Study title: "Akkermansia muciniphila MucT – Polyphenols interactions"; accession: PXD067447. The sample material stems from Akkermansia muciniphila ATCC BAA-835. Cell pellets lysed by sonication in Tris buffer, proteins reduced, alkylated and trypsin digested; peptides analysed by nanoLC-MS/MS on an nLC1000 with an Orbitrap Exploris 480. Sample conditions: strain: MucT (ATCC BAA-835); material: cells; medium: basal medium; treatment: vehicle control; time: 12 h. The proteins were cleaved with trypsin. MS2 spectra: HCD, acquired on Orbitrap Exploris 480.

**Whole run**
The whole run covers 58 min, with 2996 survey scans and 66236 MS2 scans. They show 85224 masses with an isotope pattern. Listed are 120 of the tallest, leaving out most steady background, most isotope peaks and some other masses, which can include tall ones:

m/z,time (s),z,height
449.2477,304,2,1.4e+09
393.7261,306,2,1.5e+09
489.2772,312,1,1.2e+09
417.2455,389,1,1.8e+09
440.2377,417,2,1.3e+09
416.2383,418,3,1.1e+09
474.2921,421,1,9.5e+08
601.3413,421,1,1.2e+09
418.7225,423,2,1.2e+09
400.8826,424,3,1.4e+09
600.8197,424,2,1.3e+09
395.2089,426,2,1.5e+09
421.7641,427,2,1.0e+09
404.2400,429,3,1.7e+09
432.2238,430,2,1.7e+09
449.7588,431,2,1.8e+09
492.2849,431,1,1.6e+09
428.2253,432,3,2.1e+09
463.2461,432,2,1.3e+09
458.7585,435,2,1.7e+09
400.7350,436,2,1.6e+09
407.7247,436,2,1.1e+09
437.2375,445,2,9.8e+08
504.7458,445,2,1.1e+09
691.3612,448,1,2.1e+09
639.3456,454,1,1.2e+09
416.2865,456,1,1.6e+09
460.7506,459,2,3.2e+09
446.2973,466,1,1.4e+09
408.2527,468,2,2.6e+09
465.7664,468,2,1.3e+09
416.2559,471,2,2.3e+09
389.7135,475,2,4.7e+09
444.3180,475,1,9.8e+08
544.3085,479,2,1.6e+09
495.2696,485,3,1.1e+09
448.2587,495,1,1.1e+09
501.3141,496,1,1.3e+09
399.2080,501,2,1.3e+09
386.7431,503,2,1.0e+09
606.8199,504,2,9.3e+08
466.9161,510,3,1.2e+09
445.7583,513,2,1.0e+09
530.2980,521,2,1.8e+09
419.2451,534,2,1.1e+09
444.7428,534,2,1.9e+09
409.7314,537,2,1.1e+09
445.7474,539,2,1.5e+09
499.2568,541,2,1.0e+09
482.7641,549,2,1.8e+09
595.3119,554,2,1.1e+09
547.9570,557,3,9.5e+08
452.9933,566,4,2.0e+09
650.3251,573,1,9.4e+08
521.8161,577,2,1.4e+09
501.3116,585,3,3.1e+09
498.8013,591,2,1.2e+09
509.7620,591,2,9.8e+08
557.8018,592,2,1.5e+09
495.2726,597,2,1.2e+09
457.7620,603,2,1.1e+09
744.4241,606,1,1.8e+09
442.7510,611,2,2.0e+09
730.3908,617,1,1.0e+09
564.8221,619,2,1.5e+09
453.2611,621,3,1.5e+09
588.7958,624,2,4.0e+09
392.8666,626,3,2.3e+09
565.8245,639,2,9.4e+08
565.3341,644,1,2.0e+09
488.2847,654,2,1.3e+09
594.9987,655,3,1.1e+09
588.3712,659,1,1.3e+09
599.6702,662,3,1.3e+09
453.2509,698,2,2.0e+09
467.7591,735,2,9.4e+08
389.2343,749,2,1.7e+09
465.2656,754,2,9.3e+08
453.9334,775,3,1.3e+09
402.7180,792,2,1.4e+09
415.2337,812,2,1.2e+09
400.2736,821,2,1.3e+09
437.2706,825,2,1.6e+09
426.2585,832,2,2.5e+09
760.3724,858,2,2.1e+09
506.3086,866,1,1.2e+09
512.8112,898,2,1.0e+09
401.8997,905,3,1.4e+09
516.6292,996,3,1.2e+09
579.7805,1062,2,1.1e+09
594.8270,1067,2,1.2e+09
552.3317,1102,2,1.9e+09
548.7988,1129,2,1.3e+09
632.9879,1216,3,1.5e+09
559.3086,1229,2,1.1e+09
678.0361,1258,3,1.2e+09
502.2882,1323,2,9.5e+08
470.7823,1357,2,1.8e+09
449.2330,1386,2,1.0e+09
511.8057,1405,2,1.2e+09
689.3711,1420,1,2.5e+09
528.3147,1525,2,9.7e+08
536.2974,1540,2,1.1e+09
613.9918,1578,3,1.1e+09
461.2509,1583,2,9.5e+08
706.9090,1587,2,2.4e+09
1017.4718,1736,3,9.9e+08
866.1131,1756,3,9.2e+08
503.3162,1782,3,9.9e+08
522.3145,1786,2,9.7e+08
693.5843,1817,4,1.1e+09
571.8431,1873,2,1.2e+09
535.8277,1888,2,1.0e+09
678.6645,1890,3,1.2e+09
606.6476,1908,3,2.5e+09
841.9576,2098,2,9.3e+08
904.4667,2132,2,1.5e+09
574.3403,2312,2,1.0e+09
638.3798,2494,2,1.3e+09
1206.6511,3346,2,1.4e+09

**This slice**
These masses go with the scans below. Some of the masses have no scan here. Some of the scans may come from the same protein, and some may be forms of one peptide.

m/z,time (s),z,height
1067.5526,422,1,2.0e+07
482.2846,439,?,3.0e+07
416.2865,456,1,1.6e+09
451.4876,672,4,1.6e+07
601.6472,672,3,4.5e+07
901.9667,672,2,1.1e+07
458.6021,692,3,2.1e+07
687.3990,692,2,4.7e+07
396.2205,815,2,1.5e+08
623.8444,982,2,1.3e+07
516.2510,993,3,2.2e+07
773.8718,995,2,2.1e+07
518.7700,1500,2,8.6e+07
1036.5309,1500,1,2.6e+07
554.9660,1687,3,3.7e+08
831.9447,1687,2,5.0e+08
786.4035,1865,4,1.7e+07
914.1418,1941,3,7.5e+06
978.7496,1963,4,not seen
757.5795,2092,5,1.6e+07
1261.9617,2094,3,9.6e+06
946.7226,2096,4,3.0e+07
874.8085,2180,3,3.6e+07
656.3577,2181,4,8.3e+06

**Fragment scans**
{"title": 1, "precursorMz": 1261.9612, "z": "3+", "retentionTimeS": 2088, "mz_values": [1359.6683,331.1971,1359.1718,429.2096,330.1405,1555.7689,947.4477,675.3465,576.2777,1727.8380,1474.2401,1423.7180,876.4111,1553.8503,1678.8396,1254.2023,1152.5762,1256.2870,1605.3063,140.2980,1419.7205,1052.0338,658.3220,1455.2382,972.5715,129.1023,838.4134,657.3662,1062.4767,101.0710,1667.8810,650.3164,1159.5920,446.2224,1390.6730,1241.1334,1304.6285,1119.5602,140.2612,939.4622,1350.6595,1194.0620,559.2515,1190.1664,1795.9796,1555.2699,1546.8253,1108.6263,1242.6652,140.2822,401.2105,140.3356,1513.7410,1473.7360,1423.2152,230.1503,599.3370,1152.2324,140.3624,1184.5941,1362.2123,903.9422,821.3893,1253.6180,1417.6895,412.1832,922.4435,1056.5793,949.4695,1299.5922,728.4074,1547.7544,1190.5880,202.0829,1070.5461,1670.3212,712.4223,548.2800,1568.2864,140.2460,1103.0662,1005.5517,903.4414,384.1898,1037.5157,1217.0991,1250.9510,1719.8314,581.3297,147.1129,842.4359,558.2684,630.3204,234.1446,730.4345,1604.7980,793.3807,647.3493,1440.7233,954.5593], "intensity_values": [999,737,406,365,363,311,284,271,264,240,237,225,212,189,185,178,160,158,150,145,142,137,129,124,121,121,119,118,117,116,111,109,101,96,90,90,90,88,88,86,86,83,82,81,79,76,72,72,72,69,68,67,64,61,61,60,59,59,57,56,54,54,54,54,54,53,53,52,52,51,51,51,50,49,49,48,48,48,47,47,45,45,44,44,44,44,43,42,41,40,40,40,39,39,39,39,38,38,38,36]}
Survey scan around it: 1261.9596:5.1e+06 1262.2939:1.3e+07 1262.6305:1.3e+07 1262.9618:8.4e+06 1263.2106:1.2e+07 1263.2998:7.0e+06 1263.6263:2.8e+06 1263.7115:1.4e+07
Assignments: 147.1129 = y1; 234.1446 = y2; 331.1971 = y3; 446.2224 = y4; 650.3164 = y6; 876.4111 = y8; 947.4477 = y9; 1062.4767 = y10; 1190.5880 = y11; 1304.6285 = y12; 1417.6895 = y13; 903.4414 = y16^2; 1052.0338 = y19^2; 1359.1718 = y25^2; 1423.2152 = y26^2; 1473.7360 = y27^2; 1555.2699 = y28^2; 1604.7980 = y29^2; 202.0829 = b2; 330.1405 = b3; 429.2096 = b4; 576.2777 = b5; 675.3465 = b6; 838.4134 = b7; 939.4622 = b8; 1119.5602 = b20^2; 129.1023 = y1-18; 1350.6595 = y25-17^2; 412.1832 = b4-17; 558.2684 = b5-18; 559.2515 = b5-17; 658.3220 = b6-17; 821.3893 = b7-17; 922.4435 = b8-17; 548.2800 = a5; 647.3493 = a6; 1256.2870 = precursor-17^3; 230.1503 = internal TK; 101.0710 = Imm-Q; 903.9422 = y16^2+i; 1359.6683 = y25^2+i
Assignment: SNQVFVYTKPGMDITPTVMKELNKDAPEGFDPSK
Probability correct: 99%
Source protein: Outer membrane chaperone Skp (OmpH) (Amuc_0405, B2UND1)

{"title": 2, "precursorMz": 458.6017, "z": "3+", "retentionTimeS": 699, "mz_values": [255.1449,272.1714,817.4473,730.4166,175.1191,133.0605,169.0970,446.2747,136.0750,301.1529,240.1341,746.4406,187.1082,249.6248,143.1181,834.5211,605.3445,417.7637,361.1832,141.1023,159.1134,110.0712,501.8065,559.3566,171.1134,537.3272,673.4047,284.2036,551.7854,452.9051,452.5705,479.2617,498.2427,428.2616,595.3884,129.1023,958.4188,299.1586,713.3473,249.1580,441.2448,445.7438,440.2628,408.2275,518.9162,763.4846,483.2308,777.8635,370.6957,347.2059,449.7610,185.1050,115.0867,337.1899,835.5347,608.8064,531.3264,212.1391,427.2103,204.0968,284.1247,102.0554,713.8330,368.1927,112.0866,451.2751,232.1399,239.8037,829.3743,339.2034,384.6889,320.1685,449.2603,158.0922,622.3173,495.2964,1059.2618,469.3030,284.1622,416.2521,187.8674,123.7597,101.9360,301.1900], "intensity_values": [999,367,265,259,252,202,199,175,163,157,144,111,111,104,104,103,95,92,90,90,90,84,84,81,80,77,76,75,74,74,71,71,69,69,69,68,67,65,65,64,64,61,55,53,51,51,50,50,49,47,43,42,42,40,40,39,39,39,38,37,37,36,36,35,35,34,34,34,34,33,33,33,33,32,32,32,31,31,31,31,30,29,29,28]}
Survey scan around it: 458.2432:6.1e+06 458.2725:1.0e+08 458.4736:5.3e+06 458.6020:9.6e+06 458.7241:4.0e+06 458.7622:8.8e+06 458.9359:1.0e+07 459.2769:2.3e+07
Assignments: 133.0605 = y1; 204.0968 = y2; 301.1529 = y3; 129.1023 = b2^2; 595.3884 = b6; 763.4846 = b8; 834.5211 = b9; 417.7637 = b9^2; 501.8065 = b11^2; 537.3272 = b12^2; 284.1247 = y3-17
Assignment: KKAPAVPAAPAAPAN
Probability correct: 90%
Source protein: Outer membrane chaperone Skp (OmpH) (Amuc_0405, B2UND1)
Another precursor seems to contribute: VSGNIVATR, 2+, precursor 458.76. Ions: 175.1191 = y1; 187.1082 = b2; 347.2059 = y3; 446.2747 = y4; 559.3566 = y5; 730.4166 = y7; 817.4473 = y8

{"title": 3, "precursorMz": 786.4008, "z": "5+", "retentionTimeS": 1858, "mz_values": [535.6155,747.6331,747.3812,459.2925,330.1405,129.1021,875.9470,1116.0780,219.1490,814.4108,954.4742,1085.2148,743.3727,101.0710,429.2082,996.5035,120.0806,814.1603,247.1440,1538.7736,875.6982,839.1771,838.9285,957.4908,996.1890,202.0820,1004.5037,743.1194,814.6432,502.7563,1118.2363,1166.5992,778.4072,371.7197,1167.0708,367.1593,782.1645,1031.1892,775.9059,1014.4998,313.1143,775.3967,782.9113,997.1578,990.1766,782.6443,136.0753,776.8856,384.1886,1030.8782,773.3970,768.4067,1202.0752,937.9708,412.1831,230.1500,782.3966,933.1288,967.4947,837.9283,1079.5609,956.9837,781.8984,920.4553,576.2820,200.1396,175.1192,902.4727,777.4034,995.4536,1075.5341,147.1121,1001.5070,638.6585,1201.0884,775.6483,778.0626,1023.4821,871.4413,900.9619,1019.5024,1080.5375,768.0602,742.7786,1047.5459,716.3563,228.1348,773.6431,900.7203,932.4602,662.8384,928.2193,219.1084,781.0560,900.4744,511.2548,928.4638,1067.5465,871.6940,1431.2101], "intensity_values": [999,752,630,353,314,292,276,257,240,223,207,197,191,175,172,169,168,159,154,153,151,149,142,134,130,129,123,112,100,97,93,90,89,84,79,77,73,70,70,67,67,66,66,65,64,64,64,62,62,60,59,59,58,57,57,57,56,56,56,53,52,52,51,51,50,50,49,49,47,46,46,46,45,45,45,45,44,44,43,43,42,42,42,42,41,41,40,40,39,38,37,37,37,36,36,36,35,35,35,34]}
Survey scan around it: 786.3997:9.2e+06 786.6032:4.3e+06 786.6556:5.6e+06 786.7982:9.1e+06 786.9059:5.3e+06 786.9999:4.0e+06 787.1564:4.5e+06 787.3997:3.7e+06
Relative to scan 1, the neutral mass is about 144.11 Da heavier. The peaks in common include that scan's b2, b3, b4, b5 and y1. Moved by the same mass, divided by the ion's charge: scan 1's y25^2 to 1431.2101 (y26^2 here).
Assignments: 147.1121 = y1; 459.2925 = y4; 230.1500 = y4^2; 778.4072 = y7; 1004.5037 = y9; 502.7563 = y9^2; 1075.5341 = y10; 773.3970 = y14^2; 837.9283 = y15^2; 967.4947 = y17^2; 1116.0780 = y20^2; 1166.5992 = y21^2; 778.0626 = y21^3; 1431.2101 = y26^2; 954.4742 = y26^3; 997.1578 = y27^3; 1085.2148 = y29^3; 1118.2363 = y30^3; 202.0820 = b2; 330.1405 = b3; 429.2082 = b4; 576.2820 = b5; 1067.5465 = b9; 129.1021 = y1-18; 313.1143 = b3-17; 412.1831 = b4-17; 511.2548 = internal FVYT; 101.0710 = Imm-Q; 120.0806 = Imm-F; 136.0753 = Imm-Y
Assignment: SNQVFVYTKPGM[Oxidation]DITPTVMKELNKDAPEGFDPSKK
Probability correct: 98%
Source protein: Outer membrane chaperone Skp (OmpH) (Amuc_0405, B2UND1)

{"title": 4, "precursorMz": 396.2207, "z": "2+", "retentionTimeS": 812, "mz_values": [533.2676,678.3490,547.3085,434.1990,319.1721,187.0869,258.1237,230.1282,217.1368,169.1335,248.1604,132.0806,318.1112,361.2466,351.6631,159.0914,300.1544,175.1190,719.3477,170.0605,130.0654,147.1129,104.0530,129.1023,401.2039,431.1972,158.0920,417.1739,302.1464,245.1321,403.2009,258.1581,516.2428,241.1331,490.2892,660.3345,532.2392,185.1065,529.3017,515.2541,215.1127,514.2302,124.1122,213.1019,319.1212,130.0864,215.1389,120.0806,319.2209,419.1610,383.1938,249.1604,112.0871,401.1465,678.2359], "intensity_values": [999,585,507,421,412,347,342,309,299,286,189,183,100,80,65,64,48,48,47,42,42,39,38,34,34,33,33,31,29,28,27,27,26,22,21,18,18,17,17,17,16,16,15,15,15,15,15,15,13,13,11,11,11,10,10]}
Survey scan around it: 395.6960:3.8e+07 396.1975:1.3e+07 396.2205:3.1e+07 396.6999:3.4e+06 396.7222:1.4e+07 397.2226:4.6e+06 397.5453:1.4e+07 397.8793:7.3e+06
Assignments: 147.1129 = y1; 248.1604 = y2; 361.2466 = y3; 490.2892 = y4; 547.3085 = y5; 678.3490 = y6; 245.1321 = b2; 431.1972 = b4; 129.1023 = y1-18; 130.0864 = y1-17; 529.3017 = y5-18; 660.3345 = y6-18; 217.1368 = a2; 403.2009 = a4; 300.1544 = internal GEI; 318.1112 = internal MGE; 401.2039 = internal GEIT; 104.0530 = Imm-M
Assignment: IMGEITK
Probability correct: 50%
Other contenders: LMGELTK [50%]
The I/L forms fit the peaks equally well.
Source protein: Outer membrane chaperone Skp (OmpH) (Amuc_0405, B2UND1)
Another precursor seems to contribute: AWVDSGR, 2+, precursor 395.70. Ions: 175.1190 = y1; 258.1237 = b2; 319.1721 = y3; 434.1990 = y4; 533.2676 = y5; 719.3477 = y6

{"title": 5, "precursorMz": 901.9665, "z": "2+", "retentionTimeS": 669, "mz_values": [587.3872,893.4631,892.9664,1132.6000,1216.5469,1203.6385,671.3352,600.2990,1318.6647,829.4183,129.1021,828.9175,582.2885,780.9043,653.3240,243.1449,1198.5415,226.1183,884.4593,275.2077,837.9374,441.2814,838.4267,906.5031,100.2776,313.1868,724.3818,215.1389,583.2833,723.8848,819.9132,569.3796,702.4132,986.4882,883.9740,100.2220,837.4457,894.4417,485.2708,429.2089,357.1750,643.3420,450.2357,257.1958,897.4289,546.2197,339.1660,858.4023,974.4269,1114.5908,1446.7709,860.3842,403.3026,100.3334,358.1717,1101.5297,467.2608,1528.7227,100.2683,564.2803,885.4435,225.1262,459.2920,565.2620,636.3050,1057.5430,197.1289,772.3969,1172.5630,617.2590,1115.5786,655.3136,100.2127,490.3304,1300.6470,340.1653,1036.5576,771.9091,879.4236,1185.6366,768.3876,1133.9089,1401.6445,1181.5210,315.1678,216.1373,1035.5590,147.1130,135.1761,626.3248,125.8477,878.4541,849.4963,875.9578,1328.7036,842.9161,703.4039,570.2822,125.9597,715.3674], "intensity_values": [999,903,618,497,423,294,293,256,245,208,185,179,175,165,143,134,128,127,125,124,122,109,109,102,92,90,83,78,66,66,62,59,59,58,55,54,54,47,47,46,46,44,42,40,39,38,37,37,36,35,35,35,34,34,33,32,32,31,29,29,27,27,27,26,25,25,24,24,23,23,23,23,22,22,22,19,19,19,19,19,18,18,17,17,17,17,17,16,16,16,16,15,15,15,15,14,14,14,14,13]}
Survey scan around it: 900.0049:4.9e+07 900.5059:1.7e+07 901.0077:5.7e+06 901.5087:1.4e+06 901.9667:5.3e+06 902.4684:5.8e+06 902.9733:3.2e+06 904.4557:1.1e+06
Assignments: 147.1130 = y1; 275.2077 = y2; 403.3026 = y3; 490.3304 = y4; 587.3872 = y5; 702.4132 = y6; 906.5031 = y8; 1132.6000 = y10; 1203.6385 = y11; 1318.6647 = y12; 1446.7709 = y13; 723.8848 = y13^2; 780.9043 = y14^2; 837.4457 = y15^2; 357.1750 = b3; 485.2708 = b4; 600.2990 = b5; 671.3352 = b6; 768.3876 = b7; 897.4289 = b8; 1101.5297 = b10; 1216.5469 = b11; 1528.7227 = b14; 828.9175 = b15^2; 129.1021 = y1-18; 257.1958 = y2-18; 569.3796 = y5-18; 1114.5908 = y10-18; 1115.5786 = y10-17; 1185.6366 = y11-18; 1300.6470 = y12-18; 715.3674 = y13-17^2; 772.3969 = y14-17^2; 225.1262 = b2-18; 339.1660 = b3-18; 467.2608 = b4-18; 582.2885 = b5-18; 653.3240 = b6-18; 879.4236 = b8-18; 1198.5415 = b11-18; 819.9132 = b15-18^2; 215.1389 = a2; 643.3420 = a6; 892.9664 = precursor-18^2; 893.4631 = precursor-17^2; 243.1449 = internal NK; 313.1868 = internal PSK; 315.1678 = internal KDA; 358.1717 = internal NKD; 429.2089 = internal NKDA; 441.2814 = internal PSKK; 546.2197 = internal PEGFD; 724.3818 = y13^2+i; 829.4183 = b15^2+i
Assignment: ELNKDAPEGFDPSKKK
Probability correct: 99%
Source protein: Outer membrane chaperone Skp (OmpH) (Amuc_0405, B2UND1)

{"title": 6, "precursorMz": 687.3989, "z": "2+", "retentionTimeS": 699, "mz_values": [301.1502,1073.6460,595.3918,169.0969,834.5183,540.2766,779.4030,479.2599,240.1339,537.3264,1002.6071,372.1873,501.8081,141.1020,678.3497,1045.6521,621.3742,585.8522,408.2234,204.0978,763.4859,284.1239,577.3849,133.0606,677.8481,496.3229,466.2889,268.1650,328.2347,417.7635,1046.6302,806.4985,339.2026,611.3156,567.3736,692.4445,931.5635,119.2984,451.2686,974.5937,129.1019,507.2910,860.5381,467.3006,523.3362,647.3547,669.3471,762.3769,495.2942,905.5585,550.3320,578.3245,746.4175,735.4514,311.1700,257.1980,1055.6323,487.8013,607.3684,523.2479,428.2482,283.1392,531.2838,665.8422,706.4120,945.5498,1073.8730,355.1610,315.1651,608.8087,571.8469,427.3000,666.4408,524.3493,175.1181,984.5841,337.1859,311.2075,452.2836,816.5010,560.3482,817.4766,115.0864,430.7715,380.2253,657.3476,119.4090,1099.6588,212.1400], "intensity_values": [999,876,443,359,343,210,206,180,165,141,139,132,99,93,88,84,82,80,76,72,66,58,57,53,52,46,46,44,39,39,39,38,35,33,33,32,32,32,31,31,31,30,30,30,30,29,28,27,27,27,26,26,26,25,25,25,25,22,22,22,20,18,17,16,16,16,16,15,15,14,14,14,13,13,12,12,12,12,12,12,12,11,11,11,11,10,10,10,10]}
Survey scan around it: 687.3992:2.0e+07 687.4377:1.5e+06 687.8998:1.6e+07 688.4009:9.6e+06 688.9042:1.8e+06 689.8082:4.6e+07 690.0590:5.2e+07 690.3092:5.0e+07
Same neutral mass as scan 2, in a different charge state and at about the same time. Recurring here: that scan's b8, b9, b9^2, b11^2, b12^2, y1, y2 and y3.
Assignments: 133.0606 = y1; 204.0978 = y2; 301.1502 = y3; 372.1873 = y4; 540.2766 = y6; 611.3156 = y7; 779.4030 = y9; 257.1980 = b2; 328.2347 = b3; 496.3229 = b5; 595.3918 = b6; 692.4445 = b7; 763.4859 = b8; 834.5183 = b9; 417.7635 = b9^2; 931.5635 = b10; 466.2889 = b10^2; 1002.6071 = b11; 501.8081 = b11^2; 1073.6460 = b12; 537.3264 = b12^2; 585.8522 = b13^2; 621.3742 = b14^2; 283.1392 = y3-18; 284.1239 = y3-17; 355.1610 = y4-17; 523.2479 = y6-17; 762.3769 = y9-17; 311.2075 = b3-17; 577.3849 = b6-18; 816.5010 = b9-18; 1055.6323 = b12-18; 1045.6521 = a12; 141.1020 = internal AP-28; 169.0969 = internal AP; 240.1339 = internal APA; 268.1650 = internal PAV; 311.1700 = internal AAPA; 337.1859 = internal PAAP; 339.2026 = internal APAV; 408.2234 = internal PAAPA; 479.2599 = internal PAAPAA; 507.2910 = internal PAVPAA
Assignment: KKAPAVPAAPAAPAN
Probability correct: 99%
Source protein: Outer membrane chaperone Skp (OmpH) (Amuc_0405, B2UND1)

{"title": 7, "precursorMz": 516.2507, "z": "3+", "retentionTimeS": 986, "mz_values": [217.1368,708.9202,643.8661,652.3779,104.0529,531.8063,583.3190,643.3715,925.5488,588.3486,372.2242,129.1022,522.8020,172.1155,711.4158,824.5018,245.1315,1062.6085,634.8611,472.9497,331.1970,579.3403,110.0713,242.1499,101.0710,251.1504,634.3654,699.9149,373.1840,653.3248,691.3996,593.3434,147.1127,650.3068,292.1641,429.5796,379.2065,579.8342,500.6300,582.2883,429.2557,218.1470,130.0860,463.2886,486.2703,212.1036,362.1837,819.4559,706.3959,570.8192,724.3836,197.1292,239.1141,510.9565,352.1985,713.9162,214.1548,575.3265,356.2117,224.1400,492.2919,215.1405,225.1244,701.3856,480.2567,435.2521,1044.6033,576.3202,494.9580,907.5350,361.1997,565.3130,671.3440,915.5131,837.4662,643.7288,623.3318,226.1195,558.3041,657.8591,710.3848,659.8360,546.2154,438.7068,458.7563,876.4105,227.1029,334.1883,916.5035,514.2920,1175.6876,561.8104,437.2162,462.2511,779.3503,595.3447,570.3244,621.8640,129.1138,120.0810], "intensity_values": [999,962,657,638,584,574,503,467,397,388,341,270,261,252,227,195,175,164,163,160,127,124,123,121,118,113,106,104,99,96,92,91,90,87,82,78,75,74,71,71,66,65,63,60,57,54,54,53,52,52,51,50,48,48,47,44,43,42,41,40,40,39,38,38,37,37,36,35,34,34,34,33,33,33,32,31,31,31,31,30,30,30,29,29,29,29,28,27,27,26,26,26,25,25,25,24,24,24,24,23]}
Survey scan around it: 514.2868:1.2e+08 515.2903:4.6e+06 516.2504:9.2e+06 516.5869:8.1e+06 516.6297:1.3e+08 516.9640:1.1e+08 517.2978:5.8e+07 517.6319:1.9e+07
Relative to scan 5, this peptide measures about 256.19 Da lighter. Shared peaks include scan 5's b6 and y1. Moved by the same mass: that scan's y5 to 331.1970 (y3 here), y8 to 650.3068 (y6 here), y10 to 876.4105 (y8 here).
Assignments: 147.1127 = y1; 331.1970 = y3; 650.3068 = y6; 779.3503 = y7; 876.4105 = y8; 438.7068 = y8^2; 671.3440 = b6; 129.1022 = y1-18; 130.0860 = y1-17; 225.1244 = b2-18; 582.2883 = b5-18; 653.3248 = b6-18; 215.1405 = a2; 120.0810 = Imm-F
Assignment: ELNKDAPEGFDPSK
Probability correct: 90%
Source protein: Outer membrane chaperone Skp (OmpH) (Amuc_0405, B2UND1)
Another precursor seems to contribute: MLQLHTIKPNPGAK, 3+, precursor 516.63. Ions: 245.1315 = b2; 372.2242 = y4; 486.2703 = b4; 583.3190 = y6; 623.3318 = b5; 711.4158 = y7; 724.3836 = b6; 824.5018 = y8; 837.4662 = b7; 925.5488 = y9; 1062.6085 = b9; 1175.6876 = y11

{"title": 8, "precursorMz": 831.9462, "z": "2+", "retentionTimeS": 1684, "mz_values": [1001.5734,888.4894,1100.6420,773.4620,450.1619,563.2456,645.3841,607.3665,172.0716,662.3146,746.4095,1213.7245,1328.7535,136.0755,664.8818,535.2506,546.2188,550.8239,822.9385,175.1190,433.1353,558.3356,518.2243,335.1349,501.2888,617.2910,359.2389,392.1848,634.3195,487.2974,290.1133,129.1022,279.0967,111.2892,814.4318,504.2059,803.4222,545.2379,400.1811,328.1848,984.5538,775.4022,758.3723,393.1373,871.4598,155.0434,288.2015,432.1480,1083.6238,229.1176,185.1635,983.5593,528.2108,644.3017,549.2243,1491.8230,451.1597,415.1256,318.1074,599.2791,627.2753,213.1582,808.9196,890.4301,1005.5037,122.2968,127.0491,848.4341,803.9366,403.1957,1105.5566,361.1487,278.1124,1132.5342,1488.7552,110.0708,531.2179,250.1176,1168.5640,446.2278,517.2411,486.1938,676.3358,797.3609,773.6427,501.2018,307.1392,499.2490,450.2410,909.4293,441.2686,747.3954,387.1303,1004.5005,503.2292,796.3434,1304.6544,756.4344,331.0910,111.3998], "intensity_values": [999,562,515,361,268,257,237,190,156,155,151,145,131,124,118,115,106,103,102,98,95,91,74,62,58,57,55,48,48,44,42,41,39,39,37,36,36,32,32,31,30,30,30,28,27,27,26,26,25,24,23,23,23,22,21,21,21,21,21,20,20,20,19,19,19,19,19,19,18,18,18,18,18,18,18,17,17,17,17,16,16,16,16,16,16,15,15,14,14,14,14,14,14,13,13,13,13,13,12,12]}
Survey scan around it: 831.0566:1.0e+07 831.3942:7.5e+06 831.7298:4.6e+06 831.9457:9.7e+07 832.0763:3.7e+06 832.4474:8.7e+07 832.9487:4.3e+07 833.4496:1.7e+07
Assignments: 175.1190 = y1; 288.2015 = y2; 359.2389 = y3; 487.2974 = y4; 558.3356 = y5; 773.4620 = y7; 888.4894 = y8; 1001.5734 = y9; 501.2888 = y9^2; 1100.6420 = y10; 550.8239 = y10^2; 1213.7245 = y11; 607.3665 = y11^2; 1328.7535 = y12; 664.8818 = y12^2; 1491.8230 = y13; 746.4095 = y13^2; 172.0716 = b2; 335.1349 = b3; 450.1619 = b4; 563.2456 = b5; 662.3146 = b6; 775.4022 = b7; 890.4301 = b8; 1105.5566 = b10; 1304.6544 = b12; 756.4344 = y7-17; 871.4598 = y8-17; 983.5593 = y9-18; 984.5538 = y9-17; 1083.6238 = y10-17; 155.0434 = b2-17; 318.1074 = b3-17; 432.1480 = b4-18; 433.1353 = b4-17; 545.2379 = b5-18; 546.2188 = b5-17; 644.3017 = b6-18; 758.3723 = b7-17; 307.1392 = a3; 535.2506 = a5; 634.3195 = a6; 822.9385 = precursor-18^2; 185.1635 = internal LV-28; 213.1582 = internal LV; 229.1176 = internal DL; 250.1176 = internal NY-28; 278.1124 = internal NY; 279.0967 = internal YD; 328.1848 = internal DLV; 392.1848 = internal YDL; 393.1373 = internal NYD; 441.2686 = internal DLVL; 136.0755 = Imm-Y
Assignment: GNYDLVLDKSAQALR
Probability correct: 99%
Source protein: Outer membrane chaperone Skp (OmpH) (Amuc_0405, B2UND1)

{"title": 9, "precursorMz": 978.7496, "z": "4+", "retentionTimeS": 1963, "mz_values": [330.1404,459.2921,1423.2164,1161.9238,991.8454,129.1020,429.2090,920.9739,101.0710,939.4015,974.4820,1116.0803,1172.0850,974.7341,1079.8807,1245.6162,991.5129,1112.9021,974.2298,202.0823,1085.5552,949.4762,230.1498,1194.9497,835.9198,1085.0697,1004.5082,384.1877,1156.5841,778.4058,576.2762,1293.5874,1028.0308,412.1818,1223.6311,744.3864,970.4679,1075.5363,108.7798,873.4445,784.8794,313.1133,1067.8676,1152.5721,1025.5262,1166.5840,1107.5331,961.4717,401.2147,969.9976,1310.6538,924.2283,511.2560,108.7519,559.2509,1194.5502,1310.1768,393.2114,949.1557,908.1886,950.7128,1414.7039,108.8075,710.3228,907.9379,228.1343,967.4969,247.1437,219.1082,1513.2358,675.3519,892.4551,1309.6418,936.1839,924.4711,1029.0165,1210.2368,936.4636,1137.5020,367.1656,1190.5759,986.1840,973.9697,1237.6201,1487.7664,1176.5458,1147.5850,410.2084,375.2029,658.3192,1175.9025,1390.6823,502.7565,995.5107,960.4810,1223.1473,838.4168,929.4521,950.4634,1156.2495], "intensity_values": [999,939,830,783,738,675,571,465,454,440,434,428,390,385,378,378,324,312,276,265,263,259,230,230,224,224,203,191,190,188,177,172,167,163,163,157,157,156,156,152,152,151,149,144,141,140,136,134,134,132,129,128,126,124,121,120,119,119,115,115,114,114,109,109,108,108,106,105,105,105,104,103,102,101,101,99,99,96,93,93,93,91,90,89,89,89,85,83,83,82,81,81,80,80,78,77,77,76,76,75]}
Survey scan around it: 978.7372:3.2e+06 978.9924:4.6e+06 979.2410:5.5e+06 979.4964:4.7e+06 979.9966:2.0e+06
Relative to scan 3, this peptide measures about 16.00 Da lighter. Recurring here: that scan's y4^2, y7, y9, y9^2, y10, y17^2, y20^2 and y21^2. Moved by the same mass, divided by the ion's charge: that scan's y26^2 to 1423.2164, y26^3 to 949.1557, y27^3 to 991.8454, y29^3 to 1079.8807, y30^3 to 1112.9021.
Assignments: 459.2921 = y4; 230.1498 = y4^2; 778.4058 = y7; 1004.5082 = y9; 502.7565 = y9^2; 1075.5363 = y10; 1190.5759 = y11; 967.4969 = y17^2; 1116.0803 = y20^2; 744.3864 = y20^3; 1166.5840 = y21^2; 1223.1473 = y22^2; 1423.2164 = y26^2; 949.1557 = y26^3; 991.8454 = y27^3; 1025.5262 = y28^3; 1079.8807 = y29^3; 1112.9021 = y30^3; 1161.9238 = y31^3; 1194.9497 = y32^3; 1237.6201 = y33^3; 202.0823 = b2; 330.1404 = b3; 429.2090 = b4; 576.2762 = b5; 675.3519 = b6; 838.4168 = b7; 129.1020 = y1-18; 1414.7039 = y13-18; 313.1133 = b3-17; 412.1818 = b4-17; 559.2509 = b5-17; 658.3192 = b6-17; 1147.5850 = b10-17; 401.2147 = a4; 974.2298 = precursor-18^4; 974.4820 = precursor-17^4; 228.1343 = internal QV; 247.1437 = internal VF; 375.2029 = internal QVF; 393.2114 = internal YTK; 410.2084 = internal FVY; 511.2560 = internal FVYT; 101.0710 = Imm-Q; 974.7341 = precursor-17^4+i
Assignment: SNQVFVYTKPGMDITPTVMKELNKDAPEGFDPSKK
Probability correct: 99%
Source protein: Outer membrane chaperone Skp (OmpH) (Amuc_0405, B2UND1)

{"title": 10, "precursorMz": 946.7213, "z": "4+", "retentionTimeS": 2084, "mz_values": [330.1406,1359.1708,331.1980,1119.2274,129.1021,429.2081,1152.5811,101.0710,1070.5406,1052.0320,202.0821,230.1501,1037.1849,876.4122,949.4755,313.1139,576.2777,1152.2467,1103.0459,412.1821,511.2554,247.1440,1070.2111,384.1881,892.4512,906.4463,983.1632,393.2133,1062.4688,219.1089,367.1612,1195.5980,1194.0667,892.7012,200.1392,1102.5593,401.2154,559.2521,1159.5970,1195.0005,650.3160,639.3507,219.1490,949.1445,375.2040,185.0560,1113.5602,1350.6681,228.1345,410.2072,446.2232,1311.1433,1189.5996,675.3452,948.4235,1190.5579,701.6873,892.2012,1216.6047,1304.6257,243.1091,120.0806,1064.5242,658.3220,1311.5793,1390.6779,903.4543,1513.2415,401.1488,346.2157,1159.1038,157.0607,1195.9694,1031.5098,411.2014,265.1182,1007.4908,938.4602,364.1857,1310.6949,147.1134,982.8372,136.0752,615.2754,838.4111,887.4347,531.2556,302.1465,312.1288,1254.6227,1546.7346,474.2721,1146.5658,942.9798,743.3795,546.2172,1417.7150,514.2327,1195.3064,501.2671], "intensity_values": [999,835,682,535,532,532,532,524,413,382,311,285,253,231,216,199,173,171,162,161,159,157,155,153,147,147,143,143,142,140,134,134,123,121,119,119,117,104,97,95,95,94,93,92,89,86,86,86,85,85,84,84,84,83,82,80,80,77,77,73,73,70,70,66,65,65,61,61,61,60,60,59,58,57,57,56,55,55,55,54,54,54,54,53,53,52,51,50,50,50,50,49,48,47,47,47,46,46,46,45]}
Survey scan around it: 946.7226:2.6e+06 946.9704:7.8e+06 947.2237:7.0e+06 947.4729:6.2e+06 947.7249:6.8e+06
Same neutral mass as scan 1, in a different charge state and at about the same time. Recurring here: scan 1's y6, y8, y10, y12, y13, y16^2, y19^2 and y25^2.
Assignments: 147.1134 = y1; 331.1980 = y3; 446.2232 = y4; 650.3160 = y6; 876.4122 = y8; 1062.4688 = y10; 1190.5579 = y11; 1304.6257 = y12; 1417.7150 = y13; 1546.7346 = y14; 903.4543 = y16^2; 1052.0320 = y19^2; 701.6873 = y19^3; 1102.5593 = y20^2; 1159.1038 = y21^2; 1216.6047 = y22^2; 1359.1708 = y25^2; 906.4463 = y25^3; 949.1445 = y26^3; 982.8372 = y27^3; 1037.1849 = y28^3; 1070.2111 = y29^3; 1119.2274 = y30^3; 1152.2467 = y31^3; 202.0821 = b2; 330.1406 = b3; 429.2081 = b4; 576.2777 = b5; 675.3452 = b6; 838.4111 = b7; 1064.5242 = b29^3; 1113.5602 = b30^3; 129.1021 = y1-18; 1350.6681 = y25-17^2; 185.0560 = b2-17; 312.1288 = b3-18; 313.1139 = b3-17; 411.2014 = b4-18; 412.1821 = b4-17; 559.2521 = b5-17; 658.3220 = b6-17; 302.1465 = a3; 401.2154 = a4; 200.1392 = internal QV-28; 219.1490 = internal VF-28; 228.1345 = internal QV; 230.1501 = internal TK; 243.1091 = internal NQ; 247.1440 = internal VF; 265.1182 = internal YT; 346.2157 = internal VFV; 364.1857 = internal VYT; 375.2040 = internal QVF; 393.2133 = internal YTK; 401.1488 = internal PGMD; 410.2072 = internal FVY; 474.2721 = internal QVFV; 511.2554 = internal FVYT; 514.2327 = internal PGMDI; 546.2172 = internal PEGFD; 101.0710 = Imm-Q; 120.0806 = Imm-F; 136.0752 = Imm-Y; 949.4755 = y26^3+i; 983.1632 = y27^3+i; 1070.5406 = y29^3+i; 1152.5811 = y31^3+i; 1159.5970 = y21^2+i
Assignment: SNQVFVYTKPGMDITPTVMKELNKDAPEGFDPSK
Probability correct: 99%
Source protein: Outer membrane chaperone Skp (OmpH) (Amuc_0405, B2UND1)

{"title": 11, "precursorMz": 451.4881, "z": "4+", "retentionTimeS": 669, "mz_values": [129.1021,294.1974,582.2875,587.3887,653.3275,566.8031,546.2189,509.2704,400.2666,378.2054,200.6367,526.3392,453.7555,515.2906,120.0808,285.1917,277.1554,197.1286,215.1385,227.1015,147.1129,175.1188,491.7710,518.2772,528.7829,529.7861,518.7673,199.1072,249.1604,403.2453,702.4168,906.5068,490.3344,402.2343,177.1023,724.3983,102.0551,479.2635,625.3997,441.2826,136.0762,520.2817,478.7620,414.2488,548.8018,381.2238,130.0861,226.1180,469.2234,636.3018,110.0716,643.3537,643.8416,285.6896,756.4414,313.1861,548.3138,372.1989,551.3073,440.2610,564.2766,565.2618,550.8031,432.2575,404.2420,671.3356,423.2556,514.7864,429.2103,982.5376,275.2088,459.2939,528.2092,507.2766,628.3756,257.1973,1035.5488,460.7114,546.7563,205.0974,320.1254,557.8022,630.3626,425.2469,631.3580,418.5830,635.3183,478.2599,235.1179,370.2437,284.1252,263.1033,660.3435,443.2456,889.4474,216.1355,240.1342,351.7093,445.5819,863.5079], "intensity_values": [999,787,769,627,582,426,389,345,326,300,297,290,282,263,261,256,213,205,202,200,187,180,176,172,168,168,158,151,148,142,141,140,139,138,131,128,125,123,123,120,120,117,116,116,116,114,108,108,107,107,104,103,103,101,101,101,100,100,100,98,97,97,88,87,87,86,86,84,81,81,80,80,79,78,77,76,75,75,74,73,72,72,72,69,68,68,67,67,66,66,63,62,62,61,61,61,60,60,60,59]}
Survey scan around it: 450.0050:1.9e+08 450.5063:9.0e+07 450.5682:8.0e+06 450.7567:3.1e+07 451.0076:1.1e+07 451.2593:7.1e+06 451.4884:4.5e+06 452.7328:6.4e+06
Same neutral mass as scan 5, in a different charge state and at about the same time. Shared peaks include that scan's b6, y1, y2, y4, y5, y6 and y8.
Assignments: 147.1129 = y1; 275.2088 = y2; 490.3344 = y4; 587.3887 = y5; 294.1974 = y5^2; 702.4168 = y6; 351.7093 = y6^2; 425.2469 = y7^2; 906.5068 = y8; 453.7555 = y8^2; 1035.5488 = y9; 518.2772 = y9^2; 566.8031 = y10^2; 378.2054 = y10^3; 671.3356 = b6; 129.1021 = y1-18; 130.0861 = y1-17; 257.1973 = y2-18; 285.1917 = y5-18^2; 509.2704 = y9-18^2; 557.8022 = y10-18^2; 582.2875 = b5-18; 653.3275 = b6-18; 102.0551 = a1; 215.1385 = a2; 177.1023 = internal GF-28; 199.1072 = internal PE-28; 205.0974 = internal GF; 216.1355 = internal SK; 227.1015 = internal PE; 263.1033 = internal FD; 284.1252 = internal DAP; 313.1861 = internal PSK; 320.1254 = internal GFD; 429.2103 = internal NKDA; 441.2826 = internal PSKK; 546.2189 = internal PEGFD; 120.0808 = Imm-F
Assignment: ELNKDAPEGFDPSKKK
Probability correct: 99%
Source protein: Outer membrane chaperone Skp (OmpH) (Amuc_0405, B2UND1)

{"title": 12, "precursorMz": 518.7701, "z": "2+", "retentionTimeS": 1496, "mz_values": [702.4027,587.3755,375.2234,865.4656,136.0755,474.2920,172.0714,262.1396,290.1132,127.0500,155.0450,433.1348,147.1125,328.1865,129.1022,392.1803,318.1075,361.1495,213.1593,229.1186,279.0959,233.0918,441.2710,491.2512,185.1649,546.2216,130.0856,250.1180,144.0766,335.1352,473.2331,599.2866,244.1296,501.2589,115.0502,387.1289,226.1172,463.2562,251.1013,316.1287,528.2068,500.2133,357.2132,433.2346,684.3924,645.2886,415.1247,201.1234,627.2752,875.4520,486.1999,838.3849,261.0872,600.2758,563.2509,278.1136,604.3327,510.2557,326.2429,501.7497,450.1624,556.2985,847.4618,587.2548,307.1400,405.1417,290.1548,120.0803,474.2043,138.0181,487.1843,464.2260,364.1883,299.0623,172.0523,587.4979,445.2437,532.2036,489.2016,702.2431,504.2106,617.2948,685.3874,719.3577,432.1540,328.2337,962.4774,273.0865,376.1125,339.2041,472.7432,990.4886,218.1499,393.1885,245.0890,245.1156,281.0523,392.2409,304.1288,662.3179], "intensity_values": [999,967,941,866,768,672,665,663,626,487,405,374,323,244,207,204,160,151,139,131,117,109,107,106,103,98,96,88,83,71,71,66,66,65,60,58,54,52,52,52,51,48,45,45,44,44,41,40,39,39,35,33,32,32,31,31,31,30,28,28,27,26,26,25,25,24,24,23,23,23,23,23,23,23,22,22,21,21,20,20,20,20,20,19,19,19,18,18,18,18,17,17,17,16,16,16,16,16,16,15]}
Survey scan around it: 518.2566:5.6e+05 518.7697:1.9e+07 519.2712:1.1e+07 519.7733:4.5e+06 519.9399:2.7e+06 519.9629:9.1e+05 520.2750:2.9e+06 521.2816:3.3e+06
Against scan 8, the neutral mass is about 626.35 Da lighter. Recurring here: scan 8's b2, b3, b4, b5 and b6. Moved by the same mass: scan 8's y7 to 147.1125 (y1 here), y8 to 262.1396 (y2 here), y9 to 375.2234 (y3 here), y10 to 474.2920 (y4 here), y11 to 587.3755 (y5 here).
Assignments: 147.1125 = y1; 262.1396 = y2; 375.2234 = y3; 474.2920 = y4; 587.3755 = y5; 702.4027 = y6; 865.4656 = y7; 433.2346 = y7^2; 172.0714 = b2; 335.1352 = b3; 450.1624 = b4; 563.2509 = b5; 662.3179 = b6; 129.1022 = y1-18; 130.0856 = y1-17; 244.1296 = y2-18; 245.1156 = y2-17; 357.2132 = y3-18; 684.3924 = y6-18; 847.4618 = y7-18; 962.4774 = y8-17; 155.0450 = b2-17; 318.1075 = b3-17; 432.1540 = b4-18; 433.1348 = b4-17; 546.2216 = b5-17; 645.2886 = b6-17; 144.0766 = a2; 307.1400 = a3; 510.2557 = precursor-17^2; 185.1649 = internal LV-28; 201.1234 = internal DL-28; 213.1593 = internal LV; 229.1186 = internal DL; 250.1180 = internal NY-28; 251.1013 = internal YD-28; 278.1136 = internal NY; 279.0959 = internal YD; 326.2429 = internal LVL; 328.1865 = internal DLV; 392.1803 = internal YDL; 441.2710 = internal DLVL; 491.2512 = internal YDLV; 136.0755 = Imm-Y
Assignment: GNYDLVLDK
Probability correct: 99%
Source protein: Outer membrane chaperone Skp (OmpH) (Amuc_0405, B2UND1)

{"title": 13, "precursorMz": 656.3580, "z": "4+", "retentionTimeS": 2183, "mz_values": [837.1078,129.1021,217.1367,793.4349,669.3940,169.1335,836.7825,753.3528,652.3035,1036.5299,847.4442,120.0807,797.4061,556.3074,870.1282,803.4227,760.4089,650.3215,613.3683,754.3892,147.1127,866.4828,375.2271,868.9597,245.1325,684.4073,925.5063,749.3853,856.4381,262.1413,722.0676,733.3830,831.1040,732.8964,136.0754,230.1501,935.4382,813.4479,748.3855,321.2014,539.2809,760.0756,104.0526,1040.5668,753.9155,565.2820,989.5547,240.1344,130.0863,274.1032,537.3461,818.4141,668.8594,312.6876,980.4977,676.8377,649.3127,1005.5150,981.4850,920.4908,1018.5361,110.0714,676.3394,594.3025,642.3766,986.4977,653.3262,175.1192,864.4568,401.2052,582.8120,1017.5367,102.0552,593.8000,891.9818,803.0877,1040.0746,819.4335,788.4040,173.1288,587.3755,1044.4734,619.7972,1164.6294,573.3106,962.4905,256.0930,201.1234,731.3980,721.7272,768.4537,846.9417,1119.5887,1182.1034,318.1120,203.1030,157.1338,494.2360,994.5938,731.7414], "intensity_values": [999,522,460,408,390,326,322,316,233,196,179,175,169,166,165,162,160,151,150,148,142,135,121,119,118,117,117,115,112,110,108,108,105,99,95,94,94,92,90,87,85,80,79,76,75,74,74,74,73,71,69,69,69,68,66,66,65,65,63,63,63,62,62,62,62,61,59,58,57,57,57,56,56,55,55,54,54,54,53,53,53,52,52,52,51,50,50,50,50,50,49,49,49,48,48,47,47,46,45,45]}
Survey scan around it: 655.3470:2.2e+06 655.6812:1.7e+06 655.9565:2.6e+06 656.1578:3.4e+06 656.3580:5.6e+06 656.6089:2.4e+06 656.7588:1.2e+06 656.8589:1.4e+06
Against scan 12, the neutral mass is about 1585.88 Da heavier. The peaks in common include that scan's y1, y2, y3 and y5.
Assignments: 147.1127 = y1; 262.1413 = y2; 375.2271 = y3; 587.3755 = y5; 1036.5299 = y9; 1164.6294 = y10; 582.8120 = y10^2; 668.8594 = y12^2; 753.9155 = y14^2; 868.9597 = y16^2; 925.5063 = y17^2; 989.5547 = y18^2; 1040.0746 = y19^2; 731.3980 = y20^3; 793.4349 = y22^3; 837.1078 = y23^3; 245.1325 = b2; 1018.5361 = b19^2; 129.1021 = y1-18; 130.0863 = y1-17; 847.4442 = y7-18; 962.4905 = y8-17; 813.4479 = b16-18^2; 217.1367 = a2; 318.1120 = internal MGE; 401.2052 = internal GEIT; 102.0552 = Imm-E; 104.0526 = Imm-M; 136.0754 = Imm-Y
Assignment: IMGEITKITEGIATKGNYDLVLDK
Probability correct: 99%
Source protein: Outer membrane chaperone Skp (OmpH) (Amuc_0405, B2UND1)

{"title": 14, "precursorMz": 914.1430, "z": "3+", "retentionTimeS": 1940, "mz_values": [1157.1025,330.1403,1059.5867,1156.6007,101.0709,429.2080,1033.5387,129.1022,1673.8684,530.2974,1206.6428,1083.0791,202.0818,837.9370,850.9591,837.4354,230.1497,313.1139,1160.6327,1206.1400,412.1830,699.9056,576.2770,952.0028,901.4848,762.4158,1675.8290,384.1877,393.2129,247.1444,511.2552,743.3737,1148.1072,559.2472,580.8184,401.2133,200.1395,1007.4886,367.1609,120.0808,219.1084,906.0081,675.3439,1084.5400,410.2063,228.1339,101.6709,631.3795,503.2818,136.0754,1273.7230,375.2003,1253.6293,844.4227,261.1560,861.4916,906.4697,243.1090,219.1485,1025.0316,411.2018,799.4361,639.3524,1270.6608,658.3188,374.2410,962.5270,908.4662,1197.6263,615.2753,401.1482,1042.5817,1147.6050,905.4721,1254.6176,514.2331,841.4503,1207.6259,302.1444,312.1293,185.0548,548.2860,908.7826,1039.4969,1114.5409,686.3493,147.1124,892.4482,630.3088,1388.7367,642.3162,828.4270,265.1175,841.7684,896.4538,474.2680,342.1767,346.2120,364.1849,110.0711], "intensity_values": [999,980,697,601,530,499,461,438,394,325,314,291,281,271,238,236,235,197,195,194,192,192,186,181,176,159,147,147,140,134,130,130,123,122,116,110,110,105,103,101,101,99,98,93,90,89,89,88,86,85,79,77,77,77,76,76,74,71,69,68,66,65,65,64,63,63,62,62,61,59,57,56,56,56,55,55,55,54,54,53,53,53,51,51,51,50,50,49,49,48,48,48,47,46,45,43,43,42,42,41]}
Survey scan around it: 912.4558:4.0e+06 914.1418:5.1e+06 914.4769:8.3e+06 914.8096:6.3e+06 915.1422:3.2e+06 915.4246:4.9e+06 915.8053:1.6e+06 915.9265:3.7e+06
Relative to scan 10, this peptide measures about 1043.45 Da lighter. Recurring here: scan 10's b2, b3, b4, b5, b6 and y1. Shifted by that mass, divided by the ion's charge: scan 10's y14 to 503.2818 (y4 here), y19^2 to 530.2974 (y9^2 here), y25^2 to 837.4354 (y15^2 here).
Assignments: 147.1124 = y1; 261.1560 = y2; 374.2410 = y3; 503.2818 = y4; 631.3795 = y5; 762.4158 = y6; 861.4916 = y7; 962.5270 = y8; 1059.5867 = y9; 530.2974 = y9^2; 1160.6327 = y10; 580.8184 = y10^2; 1273.7230 = y11; 1388.7367 = y12; 1673.8684 = y15; 837.4354 = y15^2; 901.4848 = y16^2; 952.0028 = y17^2; 1033.5387 = y18^2; 1083.0791 = y19^2; 1156.6007 = y20^2; 1206.1400 = y21^2; 202.0818 = b2; 330.1403 = b3; 429.2080 = b4; 576.2770 = b5; 675.3439 = b6; 129.1022 = y1-18; 828.4270 = y15-18^2; 1025.0316 = y18-17^2; 1147.6050 = y20-18^2; 1197.6263 = y21-17^2; 185.0548 = b2-17; 312.1293 = b3-18; 313.1139 = b3-17; 411.2018 = b4-18; 412.1830 = b4-17; 559.2472 = b5-17; 658.3188 = b6-17; 302.1444 = a3; 401.2133 = a4; 548.2860 = a5; 908.4662 = precursor-17^3; 200.1395 = internal QV-28; 219.1485 = internal VF-28; 228.1339 = internal QV; 230.1497 = internal TK; 243.1090 = internal NQ; 247.1444 = internal VF; 265.1175 = internal YT; 342.1767 = internal NQV; 346.2120 = internal VFV; 364.1849 = internal VYT; 375.2003 = internal QVF; 393.2129 = internal YTK; 401.1482 = internal PGMD; 410.2063 = internal FVY; 474.2680 = internal QVFV; 511.2552 = internal FVYT; 514.2331 = internal PGMDI; 686.3493 = internal PTVMKE; 101.0709 = Imm-Q; 120.0808 = Imm-F; 136.0754 = Imm-Y; 837.9370 = y15^2+i; 1148.1072 = y20-18^2+i; 1157.1025 = y20^2+i; 1206.6428 = y21^2+i
Assignment: SNQVFVYTKPGMDITPTVMKELNK
Probability correct: 99%
Source protein: Outer membrane chaperone Skp (OmpH) (Amuc_0405, B2UND1)

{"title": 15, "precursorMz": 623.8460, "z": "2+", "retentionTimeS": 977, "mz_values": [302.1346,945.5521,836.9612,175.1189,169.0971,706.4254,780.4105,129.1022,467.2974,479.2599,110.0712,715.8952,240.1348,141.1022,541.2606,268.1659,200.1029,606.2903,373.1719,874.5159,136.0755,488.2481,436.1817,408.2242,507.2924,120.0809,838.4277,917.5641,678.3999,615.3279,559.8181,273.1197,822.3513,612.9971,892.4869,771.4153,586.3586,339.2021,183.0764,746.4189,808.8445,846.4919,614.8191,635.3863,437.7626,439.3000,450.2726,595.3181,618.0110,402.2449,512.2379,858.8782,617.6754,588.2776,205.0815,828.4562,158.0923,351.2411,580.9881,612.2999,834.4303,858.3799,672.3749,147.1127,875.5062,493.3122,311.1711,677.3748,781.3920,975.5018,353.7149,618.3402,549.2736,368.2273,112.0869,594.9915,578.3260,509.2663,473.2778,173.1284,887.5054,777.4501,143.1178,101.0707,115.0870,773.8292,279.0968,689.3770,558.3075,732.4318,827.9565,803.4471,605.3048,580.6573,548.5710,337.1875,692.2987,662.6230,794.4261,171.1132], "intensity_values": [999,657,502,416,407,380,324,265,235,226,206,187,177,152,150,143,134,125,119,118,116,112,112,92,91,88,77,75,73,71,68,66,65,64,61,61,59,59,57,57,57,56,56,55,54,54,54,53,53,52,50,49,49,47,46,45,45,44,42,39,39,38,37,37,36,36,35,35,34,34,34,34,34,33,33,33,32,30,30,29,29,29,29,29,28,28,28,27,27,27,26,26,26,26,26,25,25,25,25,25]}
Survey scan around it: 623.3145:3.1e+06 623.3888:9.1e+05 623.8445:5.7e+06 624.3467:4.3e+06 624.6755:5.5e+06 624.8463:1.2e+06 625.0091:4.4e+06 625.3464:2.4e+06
Assignments: 205.0815 = y2; 302.1346 = y3; 373.1719 = y4; 541.2606 = y6; 612.2999 = y7; 368.2273 = b4; 467.2974 = b5; 635.3863 = b7; 706.4254 = b8; 353.7149 = b8^2; 402.2449 = b9^2; 874.5159 = b10; 437.7626 = b10^2; 945.5521 = b11; 473.2778 = b11^2; 450.2726 = b5-17; 439.3000 = a5; 615.3279 = precursor-17^2; 240.1348 = internal APA; 268.1659 = internal PAV; 311.1711 = internal AAPA; 337.1875 = internal PAAP; 339.2021 = internal APAV; 408.2242 = internal PAAPA; 479.2599 = internal PAAPAA; 507.2924 = internal PAVPAA
Assignment: KAPAVPAAPAAPAN[Deamidated]
Probability correct: 99%
Source protein: Outer membrane chaperone Skp (OmpH) (Amuc_0405, B2UND1)

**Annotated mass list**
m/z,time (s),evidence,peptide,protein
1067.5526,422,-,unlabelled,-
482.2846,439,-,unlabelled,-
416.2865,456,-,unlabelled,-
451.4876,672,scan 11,ELNKDAPEGFDPSKKK,Outer membrane chaperone Skp (OmpH) (B2UND1)
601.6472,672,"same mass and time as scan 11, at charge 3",ELNKDAPEGFDPSKKK,Outer membrane chaperone Skp (OmpH) (B2UND1)
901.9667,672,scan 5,ELNKDAPEGFDPSKKK,Outer membrane chaperone Skp (OmpH) (B2UND1)
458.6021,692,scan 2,KKAPAVPAAPAAPAN,Outer membrane chaperone Skp (OmpH) (B2UND1)
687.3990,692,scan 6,KKAPAVPAAPAAPAN,Outer membrane chaperone Skp (OmpH) (B2UND1)
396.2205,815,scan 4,IMGEITK (I or L uncertain),Outer membrane chaperone Skp (OmpH) (B2UND1)
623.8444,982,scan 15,KAPAVPAAPAAPAN[Deamidated],Outer membrane chaperone Skp (OmpH) (B2UND1)
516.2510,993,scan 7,ELNKDAPEGFDPSK,Outer membrane chaperone Skp (OmpH) (B2UND1)
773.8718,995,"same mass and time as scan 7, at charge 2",ELNKDAPEGFDPSK,Outer membrane chaperone Skp (OmpH) (B2UND1)
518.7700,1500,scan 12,GNYDLVLDK,Outer membrane chaperone Skp (OmpH) (B2UND1)
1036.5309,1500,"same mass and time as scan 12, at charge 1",GNYDLVLDK,Outer membrane chaperone Skp (OmpH) (B2UND1)
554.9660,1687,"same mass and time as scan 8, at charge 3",GNYDLVLDKSAQALR,Outer membrane chaperone Skp (OmpH) (B2UND1)
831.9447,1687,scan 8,GNYDLVLDKSAQALR,Outer membrane chaperone Skp (OmpH) (B2UND1)
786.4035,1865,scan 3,SNQVFVYTKPGM[Oxidation]DITPTVMKELNKDAPEGFDPSKK,Outer membrane chaperone Skp (OmpH) (B2UND1)
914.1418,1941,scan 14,SNQVFVYTKPGMDITPTVMKELNK,Outer membrane chaperone Skp (OmpH) (B2UND1)
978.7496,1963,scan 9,SNQVFVYTKPGMDITPTVMKELNKDAPEGFDPSKK,Outer membrane chaperone Skp (OmpH) (B2UND1)
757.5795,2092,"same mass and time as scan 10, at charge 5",SNQVFVYTKPGMDITPTVMKELNKDAPEGFDPSK,Outer membrane chaperone Skp (OmpH) (B2UND1)
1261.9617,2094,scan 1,SNQVFVYTKPGMDITPTVMKELNKDAPEGFDPSK,Outer membrane chaperone Skp (OmpH) (B2UND1)
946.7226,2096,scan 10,SNQVFVYTKPGMDITPTVMKELNKDAPEGFDPSK,Outer membrane chaperone Skp (OmpH) (B2UND1)
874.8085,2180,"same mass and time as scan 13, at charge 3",IMGEITKITEGIATKGNYDLVLDK,Outer membrane chaperone Skp (OmpH) (B2UND1)
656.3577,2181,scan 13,IMGEITKITEGIATKGNYDLVLDK,Outer membrane chaperone Skp (OmpH) (B2UND1)

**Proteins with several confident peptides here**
- Scans 1, 2, 3, 4, 5, 6, 7, 8, 9, 10, 11, 12, 13, 14 and 15: 11 peptides of Outer membrane chaperone Skp (OmpH) (Amuc_0405, B2UND1). These scans cover residues 133-211 of its 211 residues.